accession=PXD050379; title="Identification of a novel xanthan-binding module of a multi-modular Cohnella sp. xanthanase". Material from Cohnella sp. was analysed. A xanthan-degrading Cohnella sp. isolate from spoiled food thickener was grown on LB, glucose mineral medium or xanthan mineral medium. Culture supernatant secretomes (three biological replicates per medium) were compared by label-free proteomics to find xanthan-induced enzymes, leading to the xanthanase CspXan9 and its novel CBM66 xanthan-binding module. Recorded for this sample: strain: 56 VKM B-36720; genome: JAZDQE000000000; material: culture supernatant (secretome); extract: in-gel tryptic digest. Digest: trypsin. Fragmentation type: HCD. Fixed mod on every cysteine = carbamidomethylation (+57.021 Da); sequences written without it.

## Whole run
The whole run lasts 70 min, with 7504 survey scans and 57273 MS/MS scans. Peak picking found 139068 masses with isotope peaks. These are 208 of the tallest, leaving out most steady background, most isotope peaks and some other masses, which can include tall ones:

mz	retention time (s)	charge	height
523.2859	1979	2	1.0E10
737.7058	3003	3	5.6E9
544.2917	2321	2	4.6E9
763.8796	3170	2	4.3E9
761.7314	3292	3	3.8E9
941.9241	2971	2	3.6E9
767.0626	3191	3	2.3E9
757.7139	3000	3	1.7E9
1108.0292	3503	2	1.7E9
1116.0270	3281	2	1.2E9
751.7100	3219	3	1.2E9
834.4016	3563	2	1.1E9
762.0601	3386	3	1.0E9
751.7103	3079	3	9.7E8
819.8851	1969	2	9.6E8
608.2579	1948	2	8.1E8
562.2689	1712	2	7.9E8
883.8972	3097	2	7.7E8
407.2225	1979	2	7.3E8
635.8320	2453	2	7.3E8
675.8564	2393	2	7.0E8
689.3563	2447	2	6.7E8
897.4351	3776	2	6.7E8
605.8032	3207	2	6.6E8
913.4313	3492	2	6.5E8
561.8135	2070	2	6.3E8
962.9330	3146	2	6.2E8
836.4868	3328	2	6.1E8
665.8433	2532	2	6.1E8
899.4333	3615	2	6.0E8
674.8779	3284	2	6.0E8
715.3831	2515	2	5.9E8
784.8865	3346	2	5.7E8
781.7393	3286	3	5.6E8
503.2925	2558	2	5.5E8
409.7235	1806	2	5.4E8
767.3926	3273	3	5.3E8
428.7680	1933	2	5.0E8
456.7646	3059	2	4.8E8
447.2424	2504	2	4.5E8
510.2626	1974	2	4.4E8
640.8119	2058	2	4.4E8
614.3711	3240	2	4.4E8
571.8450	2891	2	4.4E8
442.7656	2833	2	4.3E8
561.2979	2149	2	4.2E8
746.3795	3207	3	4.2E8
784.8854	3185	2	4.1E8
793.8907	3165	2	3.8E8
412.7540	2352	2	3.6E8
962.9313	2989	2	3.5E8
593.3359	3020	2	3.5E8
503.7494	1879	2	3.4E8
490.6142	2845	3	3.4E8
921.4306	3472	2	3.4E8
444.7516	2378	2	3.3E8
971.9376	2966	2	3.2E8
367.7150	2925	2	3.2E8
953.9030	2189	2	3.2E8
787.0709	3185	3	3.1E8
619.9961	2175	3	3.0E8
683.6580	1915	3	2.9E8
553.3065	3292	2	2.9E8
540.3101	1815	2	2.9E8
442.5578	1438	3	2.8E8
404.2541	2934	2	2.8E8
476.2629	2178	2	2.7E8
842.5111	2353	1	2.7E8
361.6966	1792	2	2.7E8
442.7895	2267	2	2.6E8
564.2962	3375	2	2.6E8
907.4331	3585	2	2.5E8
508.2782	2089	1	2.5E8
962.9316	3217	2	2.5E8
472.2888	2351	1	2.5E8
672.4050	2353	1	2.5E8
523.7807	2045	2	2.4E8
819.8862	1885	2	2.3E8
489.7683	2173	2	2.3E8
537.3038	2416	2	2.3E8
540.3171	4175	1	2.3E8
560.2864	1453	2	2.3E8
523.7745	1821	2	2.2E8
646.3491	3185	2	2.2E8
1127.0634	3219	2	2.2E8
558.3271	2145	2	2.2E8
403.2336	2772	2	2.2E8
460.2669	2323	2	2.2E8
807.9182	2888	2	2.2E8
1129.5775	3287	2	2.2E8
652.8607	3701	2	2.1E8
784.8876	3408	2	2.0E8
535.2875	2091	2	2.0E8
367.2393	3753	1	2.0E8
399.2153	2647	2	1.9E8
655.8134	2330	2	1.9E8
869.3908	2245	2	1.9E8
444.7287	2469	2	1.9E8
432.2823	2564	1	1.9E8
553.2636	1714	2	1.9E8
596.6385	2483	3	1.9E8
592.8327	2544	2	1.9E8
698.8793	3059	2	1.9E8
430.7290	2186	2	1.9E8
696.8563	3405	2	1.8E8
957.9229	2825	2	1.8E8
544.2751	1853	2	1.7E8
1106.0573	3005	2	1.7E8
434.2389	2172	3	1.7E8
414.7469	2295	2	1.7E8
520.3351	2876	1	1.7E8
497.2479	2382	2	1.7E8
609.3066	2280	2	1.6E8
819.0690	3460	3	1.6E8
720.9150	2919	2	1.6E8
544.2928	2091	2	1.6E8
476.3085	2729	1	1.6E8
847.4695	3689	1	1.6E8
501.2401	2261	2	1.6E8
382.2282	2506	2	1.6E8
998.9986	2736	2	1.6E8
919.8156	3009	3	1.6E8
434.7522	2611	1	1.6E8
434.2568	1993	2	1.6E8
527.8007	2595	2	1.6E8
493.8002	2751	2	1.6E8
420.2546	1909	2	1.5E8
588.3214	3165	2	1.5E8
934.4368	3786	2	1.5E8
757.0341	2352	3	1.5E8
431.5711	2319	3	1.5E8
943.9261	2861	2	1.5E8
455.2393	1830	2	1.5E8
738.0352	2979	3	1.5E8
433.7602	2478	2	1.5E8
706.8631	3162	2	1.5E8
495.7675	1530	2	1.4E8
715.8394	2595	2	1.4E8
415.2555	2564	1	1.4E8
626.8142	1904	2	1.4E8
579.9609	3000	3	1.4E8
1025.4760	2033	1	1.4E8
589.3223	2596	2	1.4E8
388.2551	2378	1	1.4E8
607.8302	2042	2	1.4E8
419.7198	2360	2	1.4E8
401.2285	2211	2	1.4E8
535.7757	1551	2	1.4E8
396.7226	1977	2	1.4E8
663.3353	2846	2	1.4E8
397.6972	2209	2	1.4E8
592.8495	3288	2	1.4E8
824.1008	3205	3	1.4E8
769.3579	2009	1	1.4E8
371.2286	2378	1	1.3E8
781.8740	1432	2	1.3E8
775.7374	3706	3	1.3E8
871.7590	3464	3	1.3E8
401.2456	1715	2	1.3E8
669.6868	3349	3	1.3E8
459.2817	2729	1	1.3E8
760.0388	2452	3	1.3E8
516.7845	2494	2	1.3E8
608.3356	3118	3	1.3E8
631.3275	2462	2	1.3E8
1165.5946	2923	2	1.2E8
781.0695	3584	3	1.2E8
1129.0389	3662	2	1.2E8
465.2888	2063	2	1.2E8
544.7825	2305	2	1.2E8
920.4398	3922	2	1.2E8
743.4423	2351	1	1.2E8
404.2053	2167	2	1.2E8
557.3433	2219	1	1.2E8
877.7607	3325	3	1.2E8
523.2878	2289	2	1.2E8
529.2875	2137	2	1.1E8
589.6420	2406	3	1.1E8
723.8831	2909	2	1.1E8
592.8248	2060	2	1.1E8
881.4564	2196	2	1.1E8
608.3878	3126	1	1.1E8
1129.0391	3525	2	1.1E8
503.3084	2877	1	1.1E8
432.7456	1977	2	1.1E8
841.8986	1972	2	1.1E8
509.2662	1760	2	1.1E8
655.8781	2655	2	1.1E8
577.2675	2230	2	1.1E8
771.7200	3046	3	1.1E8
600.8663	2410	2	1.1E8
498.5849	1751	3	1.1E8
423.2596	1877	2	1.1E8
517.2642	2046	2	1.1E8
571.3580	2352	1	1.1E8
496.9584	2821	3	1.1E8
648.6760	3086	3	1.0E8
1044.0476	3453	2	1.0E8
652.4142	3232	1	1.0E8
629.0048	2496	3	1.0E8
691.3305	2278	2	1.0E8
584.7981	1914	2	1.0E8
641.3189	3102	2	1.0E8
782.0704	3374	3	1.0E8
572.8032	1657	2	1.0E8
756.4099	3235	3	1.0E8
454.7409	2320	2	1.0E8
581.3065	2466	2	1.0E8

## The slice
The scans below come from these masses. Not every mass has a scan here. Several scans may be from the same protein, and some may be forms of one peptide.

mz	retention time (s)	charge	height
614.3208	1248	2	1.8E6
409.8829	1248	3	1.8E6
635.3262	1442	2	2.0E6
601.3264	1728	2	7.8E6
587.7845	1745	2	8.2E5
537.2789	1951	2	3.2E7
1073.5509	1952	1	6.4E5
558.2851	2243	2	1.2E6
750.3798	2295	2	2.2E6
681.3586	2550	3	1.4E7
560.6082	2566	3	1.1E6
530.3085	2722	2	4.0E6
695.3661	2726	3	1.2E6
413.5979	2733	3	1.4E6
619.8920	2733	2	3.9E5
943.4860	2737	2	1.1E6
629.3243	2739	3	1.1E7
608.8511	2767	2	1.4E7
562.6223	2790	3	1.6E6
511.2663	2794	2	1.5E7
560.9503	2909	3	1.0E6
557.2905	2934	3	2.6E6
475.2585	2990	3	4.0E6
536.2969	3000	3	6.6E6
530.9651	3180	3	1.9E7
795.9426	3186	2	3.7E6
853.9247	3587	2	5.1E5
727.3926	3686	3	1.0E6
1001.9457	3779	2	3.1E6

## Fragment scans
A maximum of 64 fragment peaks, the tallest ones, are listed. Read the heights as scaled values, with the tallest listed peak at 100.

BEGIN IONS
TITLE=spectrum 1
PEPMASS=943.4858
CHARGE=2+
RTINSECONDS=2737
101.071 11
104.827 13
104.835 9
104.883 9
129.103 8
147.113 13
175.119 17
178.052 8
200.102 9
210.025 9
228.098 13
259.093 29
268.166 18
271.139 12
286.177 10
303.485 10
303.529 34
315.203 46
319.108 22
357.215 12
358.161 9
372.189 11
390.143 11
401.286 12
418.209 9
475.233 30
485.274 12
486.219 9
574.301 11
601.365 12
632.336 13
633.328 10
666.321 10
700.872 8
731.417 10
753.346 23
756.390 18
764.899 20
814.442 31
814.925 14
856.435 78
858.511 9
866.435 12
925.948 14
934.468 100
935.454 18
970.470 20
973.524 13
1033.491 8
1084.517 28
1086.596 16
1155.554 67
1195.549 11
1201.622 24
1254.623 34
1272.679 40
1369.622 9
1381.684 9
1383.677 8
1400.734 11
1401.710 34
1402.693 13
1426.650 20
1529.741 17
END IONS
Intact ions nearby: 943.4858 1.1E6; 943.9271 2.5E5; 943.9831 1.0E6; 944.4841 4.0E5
Annotation:
  175.12 y1 +R
  401.29 y3 +IL
  601.37 y5 +AE
  858.51 y7 +KE
  973.52 y8 +D
  1201.62 y10 +DL
  1272.68 y11 +A
  1400.73 y12 +Q
  700.87 y12 2+
  764.90 y13 2+ +Q
  814.44 y14 2+ +V
  259.09 b2 +EE
  358.16 b3 +V
  486.22 b4 +Q
  856.44 b15 2+
  756.39 y13-NH3 2+
  934.47 parent-H2O 2+
  357.22 int. LDK
  101.07 imm Q
Likeliest peptide: EEVQQADLDKEAEILR
Est. probability: 0.99

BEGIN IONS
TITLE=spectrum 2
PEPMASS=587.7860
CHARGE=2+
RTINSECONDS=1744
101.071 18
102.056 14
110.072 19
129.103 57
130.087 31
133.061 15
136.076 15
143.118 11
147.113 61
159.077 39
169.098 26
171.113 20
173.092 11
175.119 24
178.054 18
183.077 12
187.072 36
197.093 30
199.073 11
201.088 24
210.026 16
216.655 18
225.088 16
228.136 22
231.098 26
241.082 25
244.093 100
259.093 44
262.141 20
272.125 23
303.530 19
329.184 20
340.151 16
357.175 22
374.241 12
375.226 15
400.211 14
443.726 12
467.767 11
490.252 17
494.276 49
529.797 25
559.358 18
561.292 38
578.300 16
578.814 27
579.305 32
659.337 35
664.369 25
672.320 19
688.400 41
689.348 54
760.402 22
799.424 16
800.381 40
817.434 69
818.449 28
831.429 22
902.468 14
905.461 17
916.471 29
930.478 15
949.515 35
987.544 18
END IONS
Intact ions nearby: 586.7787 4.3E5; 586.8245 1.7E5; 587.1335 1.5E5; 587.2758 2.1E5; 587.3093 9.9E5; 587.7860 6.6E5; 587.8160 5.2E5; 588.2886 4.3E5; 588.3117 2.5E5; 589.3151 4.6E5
Relative to scan 1, the neutral mass is about 711.40 Da lighter. The peaks in common include scan 1's b2. Shifted by that mass: scan 1's y7 to 147.11 (y1 here), y11 to 561.29 (y5 here), y12 to 689.35 (y6 here).
Annotation:
  147.11 y1 +K
  262.14 y2 +D
  375.23 y3 +L
  490.25 y4 +D
  561.29 y5 +A
  689.35 y6 +Q
  916.47 y8 +VQ
  259.09 b2 +EE
  129.10 y1-H2O
  130.09 y1-NH3
  672.32 y6-NH3
  800.38 y7-NH3
  241.08 b2-H2O
  340.15 b3-H2O
  102.06 a1
  231.10 a2
  101.07 imm Q
Likeliest peptide: EEVQQADLDK
Est. probability: 0.99
Another precursor seems to contribute: DAGIEEGKNLK (2+, m/z 587.31): b2 187.07, b3 244.09, b4 357.18, y3 374.24, y5 559.36, y6 688.40, y9 987.54

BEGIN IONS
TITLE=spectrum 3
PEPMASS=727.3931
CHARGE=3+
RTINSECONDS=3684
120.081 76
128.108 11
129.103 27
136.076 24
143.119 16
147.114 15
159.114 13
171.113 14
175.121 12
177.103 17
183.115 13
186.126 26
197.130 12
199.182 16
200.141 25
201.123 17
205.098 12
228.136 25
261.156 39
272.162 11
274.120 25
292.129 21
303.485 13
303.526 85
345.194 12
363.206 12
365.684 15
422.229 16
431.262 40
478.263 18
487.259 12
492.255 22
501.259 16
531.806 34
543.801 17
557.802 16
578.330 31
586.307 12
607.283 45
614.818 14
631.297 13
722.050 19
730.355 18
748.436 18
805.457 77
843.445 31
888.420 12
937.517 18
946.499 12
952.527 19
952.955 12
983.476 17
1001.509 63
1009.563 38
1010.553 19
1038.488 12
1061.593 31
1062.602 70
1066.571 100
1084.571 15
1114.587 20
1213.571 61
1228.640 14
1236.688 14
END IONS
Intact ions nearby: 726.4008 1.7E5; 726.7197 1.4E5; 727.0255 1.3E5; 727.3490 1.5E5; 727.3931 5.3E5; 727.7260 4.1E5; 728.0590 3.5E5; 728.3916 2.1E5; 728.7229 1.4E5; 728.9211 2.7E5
Annotation:
  147.11 y1 +K
  261.16 y2 +N
  431.26 y4 +GL
  578.33 y5 +F
  748.44 y7 +GL
  805.46 y8 +G
  952.53 y9 +F
  1009.56 y10 +G
  1066.57 y11 +G
  1236.69 y13 +GL
  631.30 b5
  730.36 b6 +V
  365.68 b6 2+
  843.45 b7 +L
  422.23 b7 2+
  1001.51 b9 +TG
  501.26 b9 2+
  1114.59 b10 +L
  557.80 b10 2+
  586.31 b11 2+ +G
  1228.64 b12 +G
  614.82 b12 2+
  129.10 y1-H2O
  937.52 b9-CH4SO
  492.26 b9-H2O 2+
  143.12 int. GL-CO
  171.11 int. GL
  177.10 int. GF-CO
  200.14 int. LN-CO
  205.10 int. GF
  228.14 int. LN
  272.16 int. LTG
  120.08 imm F
Likeliest peptide: TM(+15.99)RPEVLTGLGGFGGLFGLNK
Est. probability: 0.99

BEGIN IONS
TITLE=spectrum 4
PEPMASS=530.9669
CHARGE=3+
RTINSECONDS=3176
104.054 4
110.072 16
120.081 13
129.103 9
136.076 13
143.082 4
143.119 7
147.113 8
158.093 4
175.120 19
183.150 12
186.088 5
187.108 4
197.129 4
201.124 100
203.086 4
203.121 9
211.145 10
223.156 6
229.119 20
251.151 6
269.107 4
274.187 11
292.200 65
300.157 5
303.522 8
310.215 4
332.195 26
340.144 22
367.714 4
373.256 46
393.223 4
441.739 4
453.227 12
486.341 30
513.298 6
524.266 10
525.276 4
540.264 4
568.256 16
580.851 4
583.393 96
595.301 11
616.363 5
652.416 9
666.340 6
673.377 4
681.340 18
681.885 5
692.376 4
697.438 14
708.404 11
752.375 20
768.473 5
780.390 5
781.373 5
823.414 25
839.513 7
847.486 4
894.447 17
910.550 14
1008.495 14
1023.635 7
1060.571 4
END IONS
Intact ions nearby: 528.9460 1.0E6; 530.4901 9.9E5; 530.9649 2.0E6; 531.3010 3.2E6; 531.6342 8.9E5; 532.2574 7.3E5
Annotation:
  175.12 y1 +R
  274.19 y2 +V
  373.26 y3 +V
  486.34 y4 +L
  583.39 y5 +P
  292.20 y5 2+
  697.44 y6 +N
  768.47 y7 +A
  839.51 y8 +A
  910.55 y9 +A
  1023.64 y10 +I
  580.85 y11 2+ +H
  681.89 y13 2+ +AM
  229.12 b2 +DI
  300.16 b3 +A
  568.26 b5 +MH
  681.34 b6 +I
  752.38 b7 +A
  823.41 b8 +A
  894.45 b9 +A
  1008.50 b10 +N
  158.09 y1-NH3
  673.38 y13-NH3 2+
  201.12 a2
  540.26 a5
  143.08 int. AA
  183.15 int. PL-CO
  186.09 int. AN
  203.09 int. AM
  211.15 int. PL
  223.16 int. HI-CO
  251.15 int. HI
  269.11 int. MH
  310.22 int. PLV
  340.14 int. AMH
  393.22 int. HIAA
  453.23 int. IAMH
  104.05 imm M
  110.07 imm H
Likeliest peptide: DIAMHIAAANPLVVR
Est. probability: 0.99

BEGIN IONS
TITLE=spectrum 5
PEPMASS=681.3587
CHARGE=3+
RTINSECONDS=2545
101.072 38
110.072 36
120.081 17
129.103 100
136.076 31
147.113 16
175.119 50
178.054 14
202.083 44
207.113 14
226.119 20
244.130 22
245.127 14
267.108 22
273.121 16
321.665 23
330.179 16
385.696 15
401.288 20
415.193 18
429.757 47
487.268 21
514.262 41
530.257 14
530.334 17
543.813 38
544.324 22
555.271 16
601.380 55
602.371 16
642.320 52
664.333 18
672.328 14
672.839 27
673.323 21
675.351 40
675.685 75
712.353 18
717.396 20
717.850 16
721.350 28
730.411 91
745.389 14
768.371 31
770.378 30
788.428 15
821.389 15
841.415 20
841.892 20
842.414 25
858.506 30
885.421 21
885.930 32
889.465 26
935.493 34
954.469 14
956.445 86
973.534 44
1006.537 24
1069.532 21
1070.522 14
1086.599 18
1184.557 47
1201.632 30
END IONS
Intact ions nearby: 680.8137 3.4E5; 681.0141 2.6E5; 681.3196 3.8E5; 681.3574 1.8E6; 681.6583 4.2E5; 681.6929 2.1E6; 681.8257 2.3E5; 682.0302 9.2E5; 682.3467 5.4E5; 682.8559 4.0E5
Compared with scan 1, this peptide measures about 156.10 Da heavier. Shared peaks include that scan's y1, y3, y7, y8 and y10. Moved by the same mass: scan 1's b2 to 415.19 (b3 here), b3 to 514.26 (b4 here), b4 to 642.32 (b5 here).
Annotation:
  175.12 y1 +R
  401.29 y3 +IL
  530.33 y4 +E
  730.41 y6 +EA
  858.51 y7 +K
  429.76 y7 2+
  973.53 y8 +D
  487.27 y8 2+
  543.81 y9 2+ +L
  1201.63 y10 +D
  415.19 b3 +REE
  514.26 b4 +V
  642.32 b5 +Q
  321.67 b5 2+
  770.38 b6 +Q
  385.70 b6 2+
  841.42 b7 +A
  956.45 b8 +D
  1069.53 b9 +L
  1184.56 b10 +D
  721.35 b12 2+ +KE
  821.39 b14 2+ +AE
  712.35 b12-H2O 2+
  675.35 parent-H2O 3+
  675.69 parent-NH3 3+
  244.13 int. DK
  101.07 imm Q
Likeliest peptide: REEVQQADLDKEAEILR
Est. probability: 0.99

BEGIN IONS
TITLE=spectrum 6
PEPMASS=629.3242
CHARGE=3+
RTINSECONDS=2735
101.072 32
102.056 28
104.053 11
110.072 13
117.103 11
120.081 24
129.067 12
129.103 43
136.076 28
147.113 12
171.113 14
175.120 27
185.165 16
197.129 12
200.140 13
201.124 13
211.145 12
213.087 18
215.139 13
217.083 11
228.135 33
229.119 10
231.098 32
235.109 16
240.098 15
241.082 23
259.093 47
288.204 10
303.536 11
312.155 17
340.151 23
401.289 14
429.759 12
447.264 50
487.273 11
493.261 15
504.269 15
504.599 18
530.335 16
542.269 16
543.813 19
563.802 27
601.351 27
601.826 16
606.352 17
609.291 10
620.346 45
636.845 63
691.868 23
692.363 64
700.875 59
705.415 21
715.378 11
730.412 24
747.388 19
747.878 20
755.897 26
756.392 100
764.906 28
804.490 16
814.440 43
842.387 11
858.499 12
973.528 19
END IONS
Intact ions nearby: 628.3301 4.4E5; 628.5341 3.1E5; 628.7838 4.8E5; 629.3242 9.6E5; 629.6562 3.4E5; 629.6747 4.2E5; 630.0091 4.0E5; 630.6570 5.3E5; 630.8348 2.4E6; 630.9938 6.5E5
Same neutral mass as scan 1, at another charge and at about the same time. Recurring here: scan 1's b2, y1, y3, y7, y8, y12 2+, y13 2+ and y14 2+.
Annotation:
  175.12 y1 +R
  288.20 y2 +L
  401.29 y3 +I
  530.34 y4 +E
  730.41 y6 +EA
  858.50 y7 +K
  429.76 y7 2+
  973.53 y8 +D
  487.27 y8 2+
  543.81 y9 2+ +L
  636.85 y11 2+ +AD
  700.88 y12 2+ +Q
  764.91 y13 2+ +Q
  814.44 y14 2+ +V
  259.09 b2 +EE
  691.87 y12-H2O 2+
  692.36 y12-NH3 2+
  755.90 y13-H2O 2+
  756.39 y13-NH3 2+
  241.08 b2-H2O
  340.15 b3-H2O
  102.06 a1
  231.10 a2
  200.14 int. VQ-CO
  201.12 int. EV-CO
  228.14 int. VQ
  229.12 int. EV
  101.07 imm Q
Likeliest peptide: EEVQQADLDKEAEILR
Est. probability: 0.99

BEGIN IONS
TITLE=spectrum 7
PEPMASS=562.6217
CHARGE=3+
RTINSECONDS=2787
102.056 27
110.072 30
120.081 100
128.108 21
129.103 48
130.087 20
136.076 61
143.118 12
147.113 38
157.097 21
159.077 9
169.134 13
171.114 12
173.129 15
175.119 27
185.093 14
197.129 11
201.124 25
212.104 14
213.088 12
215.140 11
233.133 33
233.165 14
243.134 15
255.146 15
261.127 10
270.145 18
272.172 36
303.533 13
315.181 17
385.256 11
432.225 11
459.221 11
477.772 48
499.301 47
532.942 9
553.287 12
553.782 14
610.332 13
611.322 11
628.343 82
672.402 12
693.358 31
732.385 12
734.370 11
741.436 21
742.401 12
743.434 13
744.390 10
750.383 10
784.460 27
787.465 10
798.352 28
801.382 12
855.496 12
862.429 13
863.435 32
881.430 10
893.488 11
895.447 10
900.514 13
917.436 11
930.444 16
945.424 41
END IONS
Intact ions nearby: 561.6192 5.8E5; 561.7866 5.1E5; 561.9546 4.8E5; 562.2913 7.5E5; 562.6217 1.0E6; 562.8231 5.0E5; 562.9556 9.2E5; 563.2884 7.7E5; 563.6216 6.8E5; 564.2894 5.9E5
Annotation:
  175.12 y1 +R
  272.17 y2 +P
  385.26 y3 +I
  499.30 y4 +N
  628.34 y5 +E
  741.44 y6 +I
  798.35 b9
  945.42 b10 +F
  255.15 y2-NH3
  610.33 y5-H2O
  611.32 y5-NH3
  732.39 y14-H2O 2+
  212.10 b3-CH4SO
  881.43 b10-CH4SO
  917.44 a10
  102.06 imm E
  110.07 imm H
  120.08 imm F
Likeliest peptide: GM(+15.99)AHITGGGFIENIPR
Est. probability: 0.90

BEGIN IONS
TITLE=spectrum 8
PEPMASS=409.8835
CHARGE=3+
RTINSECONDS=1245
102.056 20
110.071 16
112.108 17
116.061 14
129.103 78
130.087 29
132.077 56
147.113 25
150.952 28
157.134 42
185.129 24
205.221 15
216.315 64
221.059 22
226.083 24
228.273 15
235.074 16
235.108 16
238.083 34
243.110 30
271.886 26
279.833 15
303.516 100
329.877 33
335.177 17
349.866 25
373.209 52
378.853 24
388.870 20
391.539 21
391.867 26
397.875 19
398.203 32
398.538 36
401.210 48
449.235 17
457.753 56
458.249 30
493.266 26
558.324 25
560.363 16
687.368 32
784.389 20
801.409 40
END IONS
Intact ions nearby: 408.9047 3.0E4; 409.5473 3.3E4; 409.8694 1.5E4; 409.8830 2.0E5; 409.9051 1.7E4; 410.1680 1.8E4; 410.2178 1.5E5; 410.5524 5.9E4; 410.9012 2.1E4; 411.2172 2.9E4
Annotation:
  147.11 y1 +K
  373.21 y3 +PE
  558.32 y5 +GK
  687.37 y6 +E
  801.41 y7 +N
  401.21 y7 2+
  457.75 y8 2+ +L
  493.27 y9 2+ +A
  243.11 b2 +NQ
  129.10 y1-H2O
  130.09 y1-NH3
  784.39 y7-NH3
  449.24 y8-NH3 2+
  226.08 b2-NH3
  102.06 imm E
Likeliest peptide: NQALNEGKPEK
Est. probability: 0.99

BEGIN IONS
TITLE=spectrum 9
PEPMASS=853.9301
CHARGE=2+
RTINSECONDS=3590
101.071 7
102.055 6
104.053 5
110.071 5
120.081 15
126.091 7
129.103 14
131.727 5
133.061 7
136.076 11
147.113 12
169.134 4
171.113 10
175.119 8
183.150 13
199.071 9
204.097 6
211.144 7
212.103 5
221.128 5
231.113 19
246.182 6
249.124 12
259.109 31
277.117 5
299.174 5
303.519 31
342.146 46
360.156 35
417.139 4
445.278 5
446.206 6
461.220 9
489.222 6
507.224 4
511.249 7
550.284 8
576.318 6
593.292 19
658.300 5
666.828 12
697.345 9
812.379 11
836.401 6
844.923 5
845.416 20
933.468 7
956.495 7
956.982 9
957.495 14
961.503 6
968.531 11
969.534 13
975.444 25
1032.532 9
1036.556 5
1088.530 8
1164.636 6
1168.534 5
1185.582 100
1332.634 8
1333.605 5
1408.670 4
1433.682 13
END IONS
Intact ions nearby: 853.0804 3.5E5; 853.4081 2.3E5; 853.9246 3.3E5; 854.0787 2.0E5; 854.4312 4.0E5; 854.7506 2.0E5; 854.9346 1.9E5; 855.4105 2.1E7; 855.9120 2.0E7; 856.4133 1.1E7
Annotation:
  147.11 y1 +K
  246.18 y2 +V
  445.28 y4 +AQ
  576.32 y5 +M
  933.47 y8 +EEV
  1032.53 y9 +V
  1408.67 y12 +DNF
  171.11 b1 +(+42.01)-K
  299.17 b2 +Q
  1333.61 b11
  129.10 y1-H2O
  658.30 b11-H2O 2+
  844.92 parent-H2O 2+
  845.42 parent-NH3 2+
  101.07 imm Q
  102.06 imm E
  104.05 imm M
  120.08 imm F
Likeliest peptide: (+42.01)-KQDNFVEEVMAQVK
Est. probability: 0.60

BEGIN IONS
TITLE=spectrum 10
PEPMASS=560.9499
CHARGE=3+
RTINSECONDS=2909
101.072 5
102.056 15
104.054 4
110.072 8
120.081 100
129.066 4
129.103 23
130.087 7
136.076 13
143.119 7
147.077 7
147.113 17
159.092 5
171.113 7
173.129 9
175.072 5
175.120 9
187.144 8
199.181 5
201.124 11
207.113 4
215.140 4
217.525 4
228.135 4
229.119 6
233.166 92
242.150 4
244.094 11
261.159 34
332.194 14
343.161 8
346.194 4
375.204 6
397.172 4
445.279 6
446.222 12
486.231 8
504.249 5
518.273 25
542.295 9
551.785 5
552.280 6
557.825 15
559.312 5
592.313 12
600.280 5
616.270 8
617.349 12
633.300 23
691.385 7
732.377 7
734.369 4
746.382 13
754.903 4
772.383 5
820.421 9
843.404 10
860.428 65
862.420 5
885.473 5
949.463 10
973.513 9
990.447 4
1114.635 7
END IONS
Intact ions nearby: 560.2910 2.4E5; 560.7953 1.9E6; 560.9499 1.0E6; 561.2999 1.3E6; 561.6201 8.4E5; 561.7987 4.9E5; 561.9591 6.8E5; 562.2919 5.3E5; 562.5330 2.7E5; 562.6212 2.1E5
Annotation:
  147.11 y1 +K
  445.28 y4 +AQV
  592.31 y5 +M(+15.99)
  691.39 y6 +V
  346.19 y6 2+
  820.42 y7 +E
  949.46 y8 +E
  486.23 b4
  633.30 b5 +F
  732.38 b6 +V
  990.45 b8 +EE
  129.10 y1-H2O
  130.09 y1-NH3
  885.47 y8-CH4SO
  616.27 b5-NH3
  843.40 b7-H2O
  101.07 imm Q
  102.06 imm E
  104.05 imm M
  120.08 imm F
Likeliest peptide: KQDNFVEEVM(+15.99)AQVK
Est. probability: 0.99

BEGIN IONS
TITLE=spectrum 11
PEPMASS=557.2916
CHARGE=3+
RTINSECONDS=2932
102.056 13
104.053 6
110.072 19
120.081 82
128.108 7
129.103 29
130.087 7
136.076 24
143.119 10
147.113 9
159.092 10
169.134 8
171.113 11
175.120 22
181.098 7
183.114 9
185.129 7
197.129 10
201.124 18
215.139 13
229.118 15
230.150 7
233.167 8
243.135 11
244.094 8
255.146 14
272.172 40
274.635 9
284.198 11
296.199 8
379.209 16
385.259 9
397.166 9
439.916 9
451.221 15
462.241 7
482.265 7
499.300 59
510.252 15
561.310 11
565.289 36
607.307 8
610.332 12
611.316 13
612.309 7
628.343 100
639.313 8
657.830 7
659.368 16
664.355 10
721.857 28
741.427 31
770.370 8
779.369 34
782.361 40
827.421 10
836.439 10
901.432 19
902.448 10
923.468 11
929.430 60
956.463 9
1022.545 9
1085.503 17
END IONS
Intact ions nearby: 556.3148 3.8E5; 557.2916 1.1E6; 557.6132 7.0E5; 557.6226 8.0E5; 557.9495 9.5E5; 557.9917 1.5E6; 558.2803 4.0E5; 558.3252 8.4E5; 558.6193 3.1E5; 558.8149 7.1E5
Compared with scan 7, the neutral mass is about 15.99 Da lighter. Shared peaks include that scan's y1, y2, y3, y4, y5 and y6. Shifted by that mass: that scan's b9 to 782.36, b10 to 929.43.
Annotation:
  175.12 y1 +R
  272.17 y2 +P
  385.26 y3 +I
  499.30 y4 +N
  628.34 y5 +E
  741.43 y6 +I
  397.17 b4
  510.25 b5 +I
  782.36 b9
  929.43 b10 +F
  255.15 y2-NH3
  610.33 y5-H2O
  611.32 y5-NH3
  901.43 a10
  197.13 int. IT-H2O
  215.14 int. IT
  243.14 int. IE
  244.09 int. EN
  102.06 imm E
  104.05 imm M
  110.07 imm H
  120.08 imm F
Likeliest peptide: GMAHITGGGFIENIPR
Est. probability: 0.99
Another precursor seems to contribute: GLIAPVVVSPDHGGVVR (3+, m/z 557.99): b2 171.11, b3 284.20, y8 836.44, y9 923.47, y10 1022.55

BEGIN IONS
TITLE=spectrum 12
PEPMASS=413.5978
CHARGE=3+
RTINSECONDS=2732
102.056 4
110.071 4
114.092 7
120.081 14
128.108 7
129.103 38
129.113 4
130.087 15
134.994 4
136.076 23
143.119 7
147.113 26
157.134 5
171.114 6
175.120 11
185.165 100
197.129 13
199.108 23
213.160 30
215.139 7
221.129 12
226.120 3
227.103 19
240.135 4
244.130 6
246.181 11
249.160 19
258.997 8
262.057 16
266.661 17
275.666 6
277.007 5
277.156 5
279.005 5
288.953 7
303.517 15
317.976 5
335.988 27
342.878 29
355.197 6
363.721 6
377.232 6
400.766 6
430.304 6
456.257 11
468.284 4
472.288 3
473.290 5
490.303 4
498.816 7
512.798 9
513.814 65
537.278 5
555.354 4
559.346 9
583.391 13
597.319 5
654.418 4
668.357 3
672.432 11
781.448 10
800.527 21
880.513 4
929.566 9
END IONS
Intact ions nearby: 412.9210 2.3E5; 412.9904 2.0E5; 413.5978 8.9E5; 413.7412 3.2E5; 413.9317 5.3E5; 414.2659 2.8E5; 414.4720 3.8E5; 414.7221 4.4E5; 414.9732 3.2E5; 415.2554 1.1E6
Annotation:
  147.11 y1 +K
  246.18 y2 +V
  430.30 y4 +AI
  559.35 y5 +E
  672.43 y6 +I
  800.53 y7 +K
  400.77 y7 2+
  929.57 y8 +E
  513.81 y9 2+ +P
  342.88 y9 3+
  213.16 b2 +LV
  880.51 b8
  129.10 y1-H2O
  130.09 y1-NH3
  654.42 y6-H2O
  275.67 b5-NH3 2+
  185.17 a2
  197.13 int. VP
  199.11 int. PE-CO
  227.10 int. PE
  355.20 int. PEK
  468.28 int. PEKI
  102.06 imm E
Likeliest peptide: LVPEKIEAIVK
Est. probability: 0.99

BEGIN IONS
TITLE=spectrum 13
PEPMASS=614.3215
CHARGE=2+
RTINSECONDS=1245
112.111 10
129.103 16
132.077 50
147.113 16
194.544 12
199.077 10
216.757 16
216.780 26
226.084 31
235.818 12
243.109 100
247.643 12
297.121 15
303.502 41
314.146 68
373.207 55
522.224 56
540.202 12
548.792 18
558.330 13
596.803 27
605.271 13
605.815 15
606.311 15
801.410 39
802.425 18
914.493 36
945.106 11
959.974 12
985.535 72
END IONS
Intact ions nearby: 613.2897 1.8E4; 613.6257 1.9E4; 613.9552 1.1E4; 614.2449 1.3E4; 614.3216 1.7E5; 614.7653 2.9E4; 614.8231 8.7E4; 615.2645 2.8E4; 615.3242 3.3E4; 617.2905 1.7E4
The same neutral mass as scan 8, in a different charge state and at about the same time. The peaks in common include that scan's b2, y1, y3, y5 and y7.
Annotation:
  147.11 y1 +K
  373.21 y3 +PE
  558.33 y5 +GK
  801.41 y7 +NE
  914.49 y8 +L
  985.54 y9 +A
  243.11 b2 +NQ
  314.15 b3 +A
  129.10 y1-H2O
  548.79 y10-NH3 2+
  226.08 b2-NH3
  297.12 b3-NH3
  605.82 parent-NH3 2+
Likeliest peptide: NQALNEGKPEK
Est. probability: 0.99

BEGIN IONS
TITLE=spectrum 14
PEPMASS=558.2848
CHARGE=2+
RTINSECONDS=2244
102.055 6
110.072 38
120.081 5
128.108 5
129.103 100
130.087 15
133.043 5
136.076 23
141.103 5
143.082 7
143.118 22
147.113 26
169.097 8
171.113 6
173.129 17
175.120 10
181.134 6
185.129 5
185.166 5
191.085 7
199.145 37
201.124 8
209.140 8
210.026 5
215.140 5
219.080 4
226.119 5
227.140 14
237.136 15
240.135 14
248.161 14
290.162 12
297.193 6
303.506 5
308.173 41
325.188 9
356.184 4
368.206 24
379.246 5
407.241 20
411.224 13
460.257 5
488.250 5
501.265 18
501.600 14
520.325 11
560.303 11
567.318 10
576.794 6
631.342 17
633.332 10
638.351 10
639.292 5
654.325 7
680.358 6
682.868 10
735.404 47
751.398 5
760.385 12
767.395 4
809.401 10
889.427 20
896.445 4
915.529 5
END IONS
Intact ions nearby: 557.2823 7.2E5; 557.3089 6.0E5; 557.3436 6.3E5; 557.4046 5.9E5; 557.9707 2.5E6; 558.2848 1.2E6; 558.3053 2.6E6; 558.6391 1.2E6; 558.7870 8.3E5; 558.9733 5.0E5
Annotation:
  147.11 y1 +K
  560.30 y6
  631.34 y7 +A
  760.39 y8 +E
  889.43 y9 +E
  227.14 b2 +(+42.01)-AL
  356.18 b3 +E
  129.10 y1-H2O
  130.09 y1-NH3
  201.12 y2-NH3
  199.15 a2
  102.06 imm E
Likeliest peptide: (+42.01)-ALEEAGGDIAK
Est. probability: 0.85

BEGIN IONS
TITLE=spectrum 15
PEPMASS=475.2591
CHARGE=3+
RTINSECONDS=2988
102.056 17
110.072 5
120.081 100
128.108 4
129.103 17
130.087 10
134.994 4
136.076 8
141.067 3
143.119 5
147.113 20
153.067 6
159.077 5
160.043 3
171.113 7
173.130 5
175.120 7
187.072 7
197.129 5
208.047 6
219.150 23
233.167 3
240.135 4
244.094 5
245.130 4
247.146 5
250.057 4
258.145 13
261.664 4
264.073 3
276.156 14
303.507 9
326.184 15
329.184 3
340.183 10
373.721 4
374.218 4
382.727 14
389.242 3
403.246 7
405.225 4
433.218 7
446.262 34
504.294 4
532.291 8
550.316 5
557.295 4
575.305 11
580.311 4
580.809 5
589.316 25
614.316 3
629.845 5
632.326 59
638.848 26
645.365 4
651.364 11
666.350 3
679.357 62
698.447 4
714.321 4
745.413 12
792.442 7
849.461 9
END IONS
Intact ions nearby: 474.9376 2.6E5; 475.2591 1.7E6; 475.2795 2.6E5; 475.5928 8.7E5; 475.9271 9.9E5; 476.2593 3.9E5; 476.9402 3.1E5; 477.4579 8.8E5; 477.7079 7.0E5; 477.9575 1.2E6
Annotation:
  147.11 y1 +K
  276.16 y2 +E
  389.24 y3 +L
  446.26 y4 +G
  575.31 y5 +E
  632.33 y6 +G
  745.41 y7 +L
  589.32 y10 2+ +RFE
  638.85 y11 2+ +V
  247.15 b2 +FV
  403.25 b3 +R
  550.32 b4 +F
  679.36 b5 +E
  340.18 b5 2+
  792.44 b6 +L
  849.46 b7 +G
  129.10 y1-H2O
  130.09 y1-NH3
  258.15 y2-H2O
  557.30 y5-H2O
  614.32 y6-H2O
  580.31 y10-H2O 2+
  629.85 y11-H2O 2+
  219.15 a2
  651.36 a5
  143.12 int. LG-CO
  159.08 int. GE-CO
  171.11 int. LG
  187.07 int. GE
  244.09 int. GEG
  433.22 int. RFE
  532.29 int. VRFE
  102.06 imm E
  120.08 imm F
  580.81 y10-H2O 2+ M+1
Likeliest peptide: FVRFELGEGLEK
Est. probability: 0.99

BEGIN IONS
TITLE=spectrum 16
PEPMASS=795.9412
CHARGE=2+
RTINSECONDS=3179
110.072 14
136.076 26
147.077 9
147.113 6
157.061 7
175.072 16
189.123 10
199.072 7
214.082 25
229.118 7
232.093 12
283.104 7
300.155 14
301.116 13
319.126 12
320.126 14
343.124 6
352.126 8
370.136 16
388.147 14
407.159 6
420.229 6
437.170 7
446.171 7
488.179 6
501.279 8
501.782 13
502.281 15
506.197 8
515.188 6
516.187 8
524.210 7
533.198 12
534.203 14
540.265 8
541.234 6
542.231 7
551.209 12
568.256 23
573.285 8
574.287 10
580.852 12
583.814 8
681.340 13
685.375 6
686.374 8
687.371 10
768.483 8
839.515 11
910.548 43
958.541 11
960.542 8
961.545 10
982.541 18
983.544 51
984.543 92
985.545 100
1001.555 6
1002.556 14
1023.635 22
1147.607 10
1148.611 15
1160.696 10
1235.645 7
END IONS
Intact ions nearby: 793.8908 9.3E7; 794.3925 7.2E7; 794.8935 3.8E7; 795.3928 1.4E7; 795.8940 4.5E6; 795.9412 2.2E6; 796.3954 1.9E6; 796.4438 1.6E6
The same neutral mass as scan 4, at another charge and at about the same time. The peaks in common include scan 4's b3, b5, b6, y7, y8, y9, y10 and y11 2+.
Annotation:
  768.48 y7
  839.52 y8 +A
  910.55 y9 +A
  1023.64 y10 +I
  1160.70 y11 +H
  580.85 y11 2+
  229.12 b2 +DI
  300.16 b3 +A
  568.26 b5 +MH
  681.34 b6 +I
  540.27 a5
  110.07 imm H
Likeliest peptide: DIAMHIAAANPLVVR
Est. probability: 0.90

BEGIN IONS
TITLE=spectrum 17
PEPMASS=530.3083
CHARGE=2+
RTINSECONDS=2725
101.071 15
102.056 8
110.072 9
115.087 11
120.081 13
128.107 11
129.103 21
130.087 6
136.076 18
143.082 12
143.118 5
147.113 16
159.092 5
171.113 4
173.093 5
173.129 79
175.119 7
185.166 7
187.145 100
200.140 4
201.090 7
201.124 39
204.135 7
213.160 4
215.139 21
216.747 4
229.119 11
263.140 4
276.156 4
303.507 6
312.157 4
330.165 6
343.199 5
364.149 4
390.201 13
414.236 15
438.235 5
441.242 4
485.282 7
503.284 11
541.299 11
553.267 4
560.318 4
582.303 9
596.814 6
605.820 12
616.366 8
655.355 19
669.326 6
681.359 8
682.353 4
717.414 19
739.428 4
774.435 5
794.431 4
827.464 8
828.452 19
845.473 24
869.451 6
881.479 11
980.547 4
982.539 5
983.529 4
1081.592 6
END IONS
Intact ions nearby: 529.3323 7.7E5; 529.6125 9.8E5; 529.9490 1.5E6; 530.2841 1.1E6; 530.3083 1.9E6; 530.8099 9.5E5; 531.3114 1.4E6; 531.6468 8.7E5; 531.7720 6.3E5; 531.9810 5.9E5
Annotation:
  147.11 y1 +K
  276.16 y2 +E
  390.20 y3 +N
  503.28 y4 +L
  616.37 y5 +L
  717.41 y6 +T
  845.47 y7 +Q
  215.14 b2 +TI
  343.20 b3 +Q
  129.10 y1-H2O
  130.09 y1-NH3
  827.46 y7-H2O
  828.45 y7-NH3
  414.24 y7-H2O 2+
  187.15 a2
  101.07 imm Q
  102.06 imm E
Likeliest peptide: TIQTLLNEK
Est. probability: 0.99

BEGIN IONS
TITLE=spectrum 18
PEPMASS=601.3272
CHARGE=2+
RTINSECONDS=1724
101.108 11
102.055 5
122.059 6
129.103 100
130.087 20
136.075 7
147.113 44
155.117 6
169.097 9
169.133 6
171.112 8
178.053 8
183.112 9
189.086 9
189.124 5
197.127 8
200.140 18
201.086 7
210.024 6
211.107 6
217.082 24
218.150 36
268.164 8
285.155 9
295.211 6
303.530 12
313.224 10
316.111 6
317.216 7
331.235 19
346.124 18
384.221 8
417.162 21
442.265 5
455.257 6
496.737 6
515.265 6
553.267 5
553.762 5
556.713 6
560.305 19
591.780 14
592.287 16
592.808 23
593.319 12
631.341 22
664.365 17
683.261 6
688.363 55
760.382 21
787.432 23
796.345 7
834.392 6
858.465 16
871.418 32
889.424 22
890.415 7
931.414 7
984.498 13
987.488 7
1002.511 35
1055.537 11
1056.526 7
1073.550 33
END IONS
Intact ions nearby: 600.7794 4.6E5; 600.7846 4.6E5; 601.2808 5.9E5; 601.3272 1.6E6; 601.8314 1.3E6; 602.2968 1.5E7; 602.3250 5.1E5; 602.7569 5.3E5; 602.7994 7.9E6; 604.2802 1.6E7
Against scan 14, this peptide measures about 86.08 Da heavier. Shared peaks include that scan's y1, y6, y7, y8 and y9. Moved by the same mass: that scan's b2 to 313.22 (b3 here), b3 to 442.27 (b4 here).
Annotation:
  147.11 y1 +K
  218.15 y2 +A
  331.24 y3 +I
  560.31 y6 +GGD
  631.34 y7 +A
  760.38 y8 +E
  889.42 y9 +E
  1002.51 y10 +L
  1073.55 y11 +A
  200.14 b2 +KA
  313.22 b3 +L
  442.27 b4 +E
  871.42 b9
  984.50 b10 +I
  1055.54 b11 +A
  129.10 y1-H2O
  130.09 y1-NH3
  1056.53 y11-NH3
  183.11 b2-NH3
  295.21 b3-H2O
  101.11 a1
  592.81 parent-NH3 2+
  201.09 int. EA
  102.06 imm E
Likeliest peptide: KALEEAGGDIAK
Est. probability: 0.99

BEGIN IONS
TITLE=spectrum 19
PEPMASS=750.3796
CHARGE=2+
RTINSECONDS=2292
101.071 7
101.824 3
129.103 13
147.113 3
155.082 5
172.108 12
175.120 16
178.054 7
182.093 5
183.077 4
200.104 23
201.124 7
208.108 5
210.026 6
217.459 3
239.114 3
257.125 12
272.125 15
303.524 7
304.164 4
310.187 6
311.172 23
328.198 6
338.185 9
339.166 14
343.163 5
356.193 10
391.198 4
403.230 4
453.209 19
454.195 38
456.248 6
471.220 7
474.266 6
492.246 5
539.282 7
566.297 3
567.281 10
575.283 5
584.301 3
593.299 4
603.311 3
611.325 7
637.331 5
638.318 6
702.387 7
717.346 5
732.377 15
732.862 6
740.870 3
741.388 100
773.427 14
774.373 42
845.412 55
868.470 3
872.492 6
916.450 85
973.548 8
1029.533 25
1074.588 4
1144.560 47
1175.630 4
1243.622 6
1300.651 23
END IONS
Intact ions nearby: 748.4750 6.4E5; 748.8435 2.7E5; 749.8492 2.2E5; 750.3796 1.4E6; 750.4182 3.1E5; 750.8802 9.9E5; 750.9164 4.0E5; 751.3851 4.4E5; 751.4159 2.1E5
Annotation:
  175.12 y1 +R
  304.16 y2 +E
  403.23 y3 +V
  474.27 y4 +A
  603.31 y5 +E
  717.35 y6 +N
  774.37 y7 +G
  845.41 y8 +A
  916.45 y9 +A
  1029.53 y10 +I
  1144.56 y11 +D
  1243.62 y12 +V
  1300.65 y13 +G
  200.10 b2 +QA
  257.13 b3 +G
  356.19 b4 +V
  471.22 b5 +D
  584.30 b6 +I
  182.09 b2-H2O
  183.08 b2-NH3
  239.11 b3-H2O
  338.19 b4-H2O
  339.17 b4-NH3
  453.21 b5-H2O
  454.20 b5-NH3
  566.30 b6-H2O
  567.28 b6-NH3
  637.33 b7-H2O
  638.32 b7-NH3
  101.07 a1
  172.11 a2
  328.20 a4
  272.13 int. GVD
  343.16 int. AGVD
Likeliest peptide: QAGVDIAAGNEAVER
Est. probability: 0.99

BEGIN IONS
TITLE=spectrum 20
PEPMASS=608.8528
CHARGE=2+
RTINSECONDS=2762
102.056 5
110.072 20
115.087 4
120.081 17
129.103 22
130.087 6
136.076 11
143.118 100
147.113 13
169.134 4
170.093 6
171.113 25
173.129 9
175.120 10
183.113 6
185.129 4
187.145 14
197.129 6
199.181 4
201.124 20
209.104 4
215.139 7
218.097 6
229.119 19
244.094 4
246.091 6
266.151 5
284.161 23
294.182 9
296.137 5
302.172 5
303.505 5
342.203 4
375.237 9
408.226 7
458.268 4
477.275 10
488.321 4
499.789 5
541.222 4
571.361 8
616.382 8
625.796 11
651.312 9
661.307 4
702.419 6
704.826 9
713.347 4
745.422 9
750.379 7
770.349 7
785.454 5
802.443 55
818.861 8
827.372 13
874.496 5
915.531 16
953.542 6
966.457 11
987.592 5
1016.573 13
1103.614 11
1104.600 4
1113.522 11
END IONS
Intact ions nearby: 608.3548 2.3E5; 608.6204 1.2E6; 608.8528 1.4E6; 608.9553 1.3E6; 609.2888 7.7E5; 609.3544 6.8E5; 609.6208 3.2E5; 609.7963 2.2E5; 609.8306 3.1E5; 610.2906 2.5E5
Annotation:
  175.12 y1 +R
  375.24 y3 +SI
  488.32 y4 +I
  616.38 y5 +Q
  745.42 y6 +E
  802.44 y7 +G
  915.53 y8 +I
  458.27 y8 2+
  1016.57 y9 +T
  1103.61 y10 +S
  201.12 b2 +IS
  302.17 b3 +T
  499.79 y9-H2O 2+
  183.11 b2-H2O
  284.16 b3-H2O
  173.13 a2
  102.06 imm E
Likeliest peptide: ISTIGEQISIR
Est. probability: 0.99

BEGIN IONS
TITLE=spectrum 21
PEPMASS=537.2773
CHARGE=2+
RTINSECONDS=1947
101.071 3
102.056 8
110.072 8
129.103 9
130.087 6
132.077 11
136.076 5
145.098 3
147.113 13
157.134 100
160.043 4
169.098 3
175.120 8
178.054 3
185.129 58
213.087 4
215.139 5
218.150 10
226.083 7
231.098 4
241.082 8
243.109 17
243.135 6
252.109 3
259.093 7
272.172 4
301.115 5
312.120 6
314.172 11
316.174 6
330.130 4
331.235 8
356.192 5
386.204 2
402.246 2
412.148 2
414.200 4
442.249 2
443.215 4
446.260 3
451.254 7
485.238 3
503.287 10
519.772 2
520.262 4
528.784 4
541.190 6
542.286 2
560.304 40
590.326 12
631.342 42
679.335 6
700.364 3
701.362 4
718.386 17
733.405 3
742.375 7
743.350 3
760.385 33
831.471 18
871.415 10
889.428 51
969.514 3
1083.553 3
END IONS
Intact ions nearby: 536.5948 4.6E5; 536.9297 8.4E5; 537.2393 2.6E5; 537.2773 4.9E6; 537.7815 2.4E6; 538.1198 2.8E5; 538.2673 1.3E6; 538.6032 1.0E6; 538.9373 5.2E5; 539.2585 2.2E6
Against scan 14, the neutral mass is about 42.02 Da lighter. Recurring here: scan 14's y1, y6, y7, y8 and y9. Moved by the same mass: scan 14's b2 to 185.13, b3 to 314.17.
Annotation:
  147.11 y1 +K
  218.15 y2 +A
  331.24 y3 +I
  446.26 y4 +D
  503.29 y5 +G
  560.30 y6 +G
  631.34 y7 +A
  316.17 y7 2+
  760.39 y8 +E
  889.43 y9 +E
  185.13 b2 +AL
  314.17 b3 +E
  443.22 b4 +E
  129.10 y1-H2O
  130.09 y1-NH3
  742.38 y8-H2O
  871.42 y9-H2O
  157.13 a2
  215.14 int. LE-CO
  231.10 int. EE-CO
  241.08 int. EE-H2O
  243.14 int. LE
  259.09 int. EE
  301.12 int. AGGD
  312.12 int. EEA-H2O
  330.13 int. EEA
  102.06 imm E
Likeliest peptide: ALEEAGGDIAK
Est. probability: 0.99

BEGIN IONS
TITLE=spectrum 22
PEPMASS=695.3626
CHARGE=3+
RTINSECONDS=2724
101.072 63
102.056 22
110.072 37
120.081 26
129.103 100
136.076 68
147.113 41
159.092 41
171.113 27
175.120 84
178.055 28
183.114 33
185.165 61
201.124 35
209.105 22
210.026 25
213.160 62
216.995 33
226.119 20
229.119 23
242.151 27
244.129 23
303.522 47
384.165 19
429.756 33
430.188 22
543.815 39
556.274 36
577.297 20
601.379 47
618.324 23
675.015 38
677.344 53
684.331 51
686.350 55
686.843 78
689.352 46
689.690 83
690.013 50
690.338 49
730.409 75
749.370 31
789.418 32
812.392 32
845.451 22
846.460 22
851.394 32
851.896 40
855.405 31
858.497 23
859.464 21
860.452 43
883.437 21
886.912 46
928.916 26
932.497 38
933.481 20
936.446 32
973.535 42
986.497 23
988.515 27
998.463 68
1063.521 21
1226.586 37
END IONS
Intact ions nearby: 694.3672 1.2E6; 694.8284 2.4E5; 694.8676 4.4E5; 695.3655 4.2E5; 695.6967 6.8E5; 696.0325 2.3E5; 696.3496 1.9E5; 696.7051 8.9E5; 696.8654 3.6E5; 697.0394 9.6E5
Relative to scan 5, the neutral mass is about 42.01 Da heavier. The peaks in common include scan 5's y1, y6, y7, y7 2+, y8 and y9 2+. Shifted by that mass: that scan's b4 to 556.27, b5 to 684.33, b6 to 812.39, b7 to 883.44, b8 to 998.46.
Annotation:
  175.12 y1 +R
  730.41 y6
  858.50 y7 +K
  429.76 y7 2+
  973.54 y8 +D
  543.82 y9 2+ +L
  556.27 b4
  684.33 b5 +Q
  812.39 b6 +Q
  883.44 b7 +A
  998.46 b8 +D
  1226.59 b10 +LD
  689.35 parent-H2O 3+
  689.69 parent-NH3 3+
  101.07 imm Q
  102.06 imm E
Likeliest peptide: (+42.01)-REEVQQADLDKEAEILR
Est. probability: 0.60

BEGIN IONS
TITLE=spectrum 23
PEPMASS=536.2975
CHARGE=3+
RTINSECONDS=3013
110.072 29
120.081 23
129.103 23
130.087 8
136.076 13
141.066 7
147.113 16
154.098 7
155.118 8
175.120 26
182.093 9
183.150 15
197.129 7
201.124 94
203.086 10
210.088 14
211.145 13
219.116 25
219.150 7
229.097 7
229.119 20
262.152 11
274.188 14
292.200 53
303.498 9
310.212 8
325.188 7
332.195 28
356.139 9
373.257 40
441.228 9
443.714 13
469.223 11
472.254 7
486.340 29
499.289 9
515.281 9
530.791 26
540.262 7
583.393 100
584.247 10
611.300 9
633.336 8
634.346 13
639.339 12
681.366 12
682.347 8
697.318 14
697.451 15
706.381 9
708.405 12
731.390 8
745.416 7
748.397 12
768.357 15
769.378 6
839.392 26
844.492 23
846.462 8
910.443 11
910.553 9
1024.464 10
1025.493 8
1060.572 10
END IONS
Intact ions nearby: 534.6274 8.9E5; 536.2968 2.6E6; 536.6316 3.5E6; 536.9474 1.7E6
Compared with scan 4, this peptide measures about 15.99 Da heavier. Recurring here: that scan's b2, y1, y2, y3, y4, y5, y5 2+ and y9. Shifted by that mass: scan 4's b5 to 584.25, b7 to 768.36, b9 to 910.44.
Annotation:
  175.12 y1 +R
  274.19 y2 +V
  373.26 y3 +V
  486.34 y4 +L
  583.39 y5 +P
  292.20 y5 2+
  910.55 y9
  229.12 b2 +DI
  584.25 b5 +AM(+15.99)H
  768.36 b7 +IA
  910.44 b9 +AA
  681.37 y13-NH3 2+
  633.34 b6-CH4SO
  201.12 a2
  183.15 int. PL-CO
  211.15 int. PL
  310.21 int. PLV
  325.19 int. NPL
  356.14 int. AM(+15.99)H
  469.22 int. IAM(+15.99)H
  110.07 imm H
Likeliest peptide: DIAM(+15.99)HIAAANPLVVR
Est. probability: 0.99

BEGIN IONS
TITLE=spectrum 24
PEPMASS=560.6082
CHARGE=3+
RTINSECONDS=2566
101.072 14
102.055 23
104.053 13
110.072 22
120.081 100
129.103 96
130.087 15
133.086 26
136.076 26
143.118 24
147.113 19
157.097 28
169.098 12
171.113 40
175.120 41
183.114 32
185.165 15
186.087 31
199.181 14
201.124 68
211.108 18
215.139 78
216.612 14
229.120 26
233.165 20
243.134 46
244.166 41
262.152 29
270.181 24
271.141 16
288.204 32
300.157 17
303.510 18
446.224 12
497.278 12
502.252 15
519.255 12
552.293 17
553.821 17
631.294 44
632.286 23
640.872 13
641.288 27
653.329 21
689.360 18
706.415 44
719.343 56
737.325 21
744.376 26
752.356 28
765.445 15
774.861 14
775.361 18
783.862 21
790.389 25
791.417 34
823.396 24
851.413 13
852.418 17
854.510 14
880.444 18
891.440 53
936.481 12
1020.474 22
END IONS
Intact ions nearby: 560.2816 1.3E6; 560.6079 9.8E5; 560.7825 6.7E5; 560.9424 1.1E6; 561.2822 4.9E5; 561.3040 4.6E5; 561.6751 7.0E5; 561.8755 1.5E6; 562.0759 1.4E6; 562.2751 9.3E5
Annotation:
  175.12 y1 +R
  653.33 y5
  790.39 y6 +H
  891.44 y7 +T
  446.22 y7 2+
  1020.47 y8 +E
  641.29 y10 2+ +NF
  719.34 y12 2+ +GV
  783.86 y13 2+ +E
  243.13 b2 +IE
  300.16 b3 +G
  632.29 y10-H2O 2+
  774.86 y13-H2O 2+
  775.36 y13-NH3 2+
  215.14 a2
  271.14 int. GVN
  102.06 imm E
  110.07 imm H
  120.08 imm F
  136.08 imm Y
Likeliest peptide: IEGVNFETHSVYER
Est. probability: 0.99

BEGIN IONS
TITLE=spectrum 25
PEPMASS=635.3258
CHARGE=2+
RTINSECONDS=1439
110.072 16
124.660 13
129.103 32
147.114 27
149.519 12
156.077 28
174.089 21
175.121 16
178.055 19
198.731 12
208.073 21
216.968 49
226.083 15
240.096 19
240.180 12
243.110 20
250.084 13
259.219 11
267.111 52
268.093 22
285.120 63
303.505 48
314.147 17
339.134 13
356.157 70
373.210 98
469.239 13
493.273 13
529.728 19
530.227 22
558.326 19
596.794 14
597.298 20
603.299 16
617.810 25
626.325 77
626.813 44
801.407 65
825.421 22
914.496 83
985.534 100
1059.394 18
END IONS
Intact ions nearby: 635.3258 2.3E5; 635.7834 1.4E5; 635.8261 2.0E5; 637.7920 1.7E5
Against scan 8, the neutral mass is about 42.01 Da heavier. Shared peaks include scan 8's y1, y3, y5, y7 and y9 2+. Shifted by that mass: that scan's b2 to 285.12.
Annotation:
  147.11 y1 +K
  373.21 y3 +PE
  558.33 y5 +GK
  801.41 y7 +NE
  914.50 y8 +L
  985.53 y9 +A
  493.27 y9 2+
  285.12 b2 +(+42.01)-NQ
  356.16 b3 +A
  469.24 b4 +L
  129.10 y1-H2O
  267.11 b2-H2O
  268.09 b2-NH3
  339.13 b3-NH3
  626.33 parent-H2O 2+
  626.81 parent-NH3 2+
Likeliest peptide: (+42.01)-NQALNEGKPEK
Est. probability: 0.55

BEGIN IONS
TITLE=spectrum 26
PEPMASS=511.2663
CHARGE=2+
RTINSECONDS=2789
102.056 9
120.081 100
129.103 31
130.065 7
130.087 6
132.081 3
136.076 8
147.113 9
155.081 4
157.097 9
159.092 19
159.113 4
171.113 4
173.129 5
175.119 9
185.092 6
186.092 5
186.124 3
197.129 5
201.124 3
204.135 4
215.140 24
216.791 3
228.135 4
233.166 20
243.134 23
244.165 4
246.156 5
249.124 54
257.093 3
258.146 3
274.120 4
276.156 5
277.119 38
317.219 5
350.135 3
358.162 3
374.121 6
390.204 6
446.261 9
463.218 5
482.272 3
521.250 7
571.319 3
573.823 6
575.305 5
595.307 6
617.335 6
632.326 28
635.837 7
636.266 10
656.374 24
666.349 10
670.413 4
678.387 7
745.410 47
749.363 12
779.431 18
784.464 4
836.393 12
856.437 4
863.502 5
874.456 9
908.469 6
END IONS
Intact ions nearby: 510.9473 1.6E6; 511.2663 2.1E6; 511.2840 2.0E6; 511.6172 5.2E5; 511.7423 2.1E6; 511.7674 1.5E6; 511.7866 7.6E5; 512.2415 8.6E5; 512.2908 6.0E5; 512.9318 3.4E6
Relative to scan 15, the neutral mass is about 402.24 Da lighter. The peaks in common include that scan's y1, y2, y4, y5, y6 and y7. Shifted by that mass: scan 15's b5 to 277.12 (b2 here), b6 to 390.20 (b3 here).
Annotation:
  147.11 y1 +K
  276.16 y2 +E
  446.26 y4 +GL
  575.31 y5 +E
  632.33 y6 +G
  745.41 y7 +L
  874.46 y8 +E
  277.12 b2 +FE
  390.20 b3 +L
  129.10 y1-H2O
  130.09 y1-NH3
  258.15 y2-H2O
  856.44 y8-H2O
  249.12 a2
  171.11 int. LG
  215.14 int. EL-CO
  243.13 int. EL
  102.06 imm E
  120.08 imm F
Likeliest peptide: FELGEGLEK
Est. probability: 0.99

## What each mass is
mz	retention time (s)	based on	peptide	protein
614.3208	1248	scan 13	NQALNEGKPEK	tsf
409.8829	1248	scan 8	NQALNEGKPEK	tsf
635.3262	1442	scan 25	(+42.01)-NQALNEGKPEK (uncertain)	tsf, if the peptide is right
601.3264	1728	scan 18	KALEEAGGDIAK	tsf
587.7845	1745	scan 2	EEVQQADLDK	tsf
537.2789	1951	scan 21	ALEEAGGDIAK	tsf
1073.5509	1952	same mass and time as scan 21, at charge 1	ALEEAGGDIAK	tsf
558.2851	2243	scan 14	(+42.01)-ALEEAGGDIAK	tsf
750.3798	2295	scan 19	QAGVDIAAGNEAVER	purM
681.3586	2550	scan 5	REEVQQADLDKEAEILR	tsf
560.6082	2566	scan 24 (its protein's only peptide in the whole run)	IEGVNFETHSVYER	O-antigen ligase family protein (A0ABT6TVE3) (rests on one peptide)
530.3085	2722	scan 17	TIQTLLNEK	tsf
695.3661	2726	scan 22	(+42.01)-REEVQQADLDKEAEILR (uncertain)	tsf, if the peptide is right
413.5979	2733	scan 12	LVPEKIEAIVK	purM
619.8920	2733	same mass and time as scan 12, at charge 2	LVPEKIEAIVK	purM
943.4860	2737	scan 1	EEVQQADLDKEAEILR	tsf
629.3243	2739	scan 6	EEVQQADLDKEAEILR	tsf
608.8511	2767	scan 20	ISTIGEQISIR	tsf
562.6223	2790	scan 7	GM(+15.99)AHITGGGFIENIPR	purM
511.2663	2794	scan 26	FELGEGLEK	tsf
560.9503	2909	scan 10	KQDNFVEEVM(+15.99)AQVK	tsf
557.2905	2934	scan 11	GMAHITGGGFIENIPR	purM
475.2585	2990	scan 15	FVRFELGEGLEK	tsf
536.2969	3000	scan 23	DIAM(+15.99)HIAAANPLVVR	tsf
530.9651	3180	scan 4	DIAMHIAAANPLVVR	tsf
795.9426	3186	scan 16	DIAMHIAAANPLVVR	tsf
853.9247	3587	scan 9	(+42.01)-KQDNFVEEVMAQVK (uncertain)	tsf, if the peptide is right
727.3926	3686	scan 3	TM(+15.99)RPEVLTGLGGFGGLFGLNK	purM
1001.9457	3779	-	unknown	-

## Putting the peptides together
- Scans 1, 2, 4, 5, 6, 8, 10, 13, 14, 15, 16, 17, 18, 20, 21, 23 and 26: 12 peptides of Elongation factor Ts (tsf, A0ABT6TH80, Cohnella hashimotonis). These scans cover residues 24-35, 96-138, 169-188 and 190-215 of its 216 residues. Scans 9, 22 and 25 may belong here too.
- Scans 3, 7, 11, 12 and 19: 4 peptides of Phosphoribosylformylglycinamidine cyclo-ligase (purM, A0ABT6TQV0, Cohnella hashimotonis). These scans cover residues 7-21, 29-49, 111-121 and 244-259 of its 348 residues.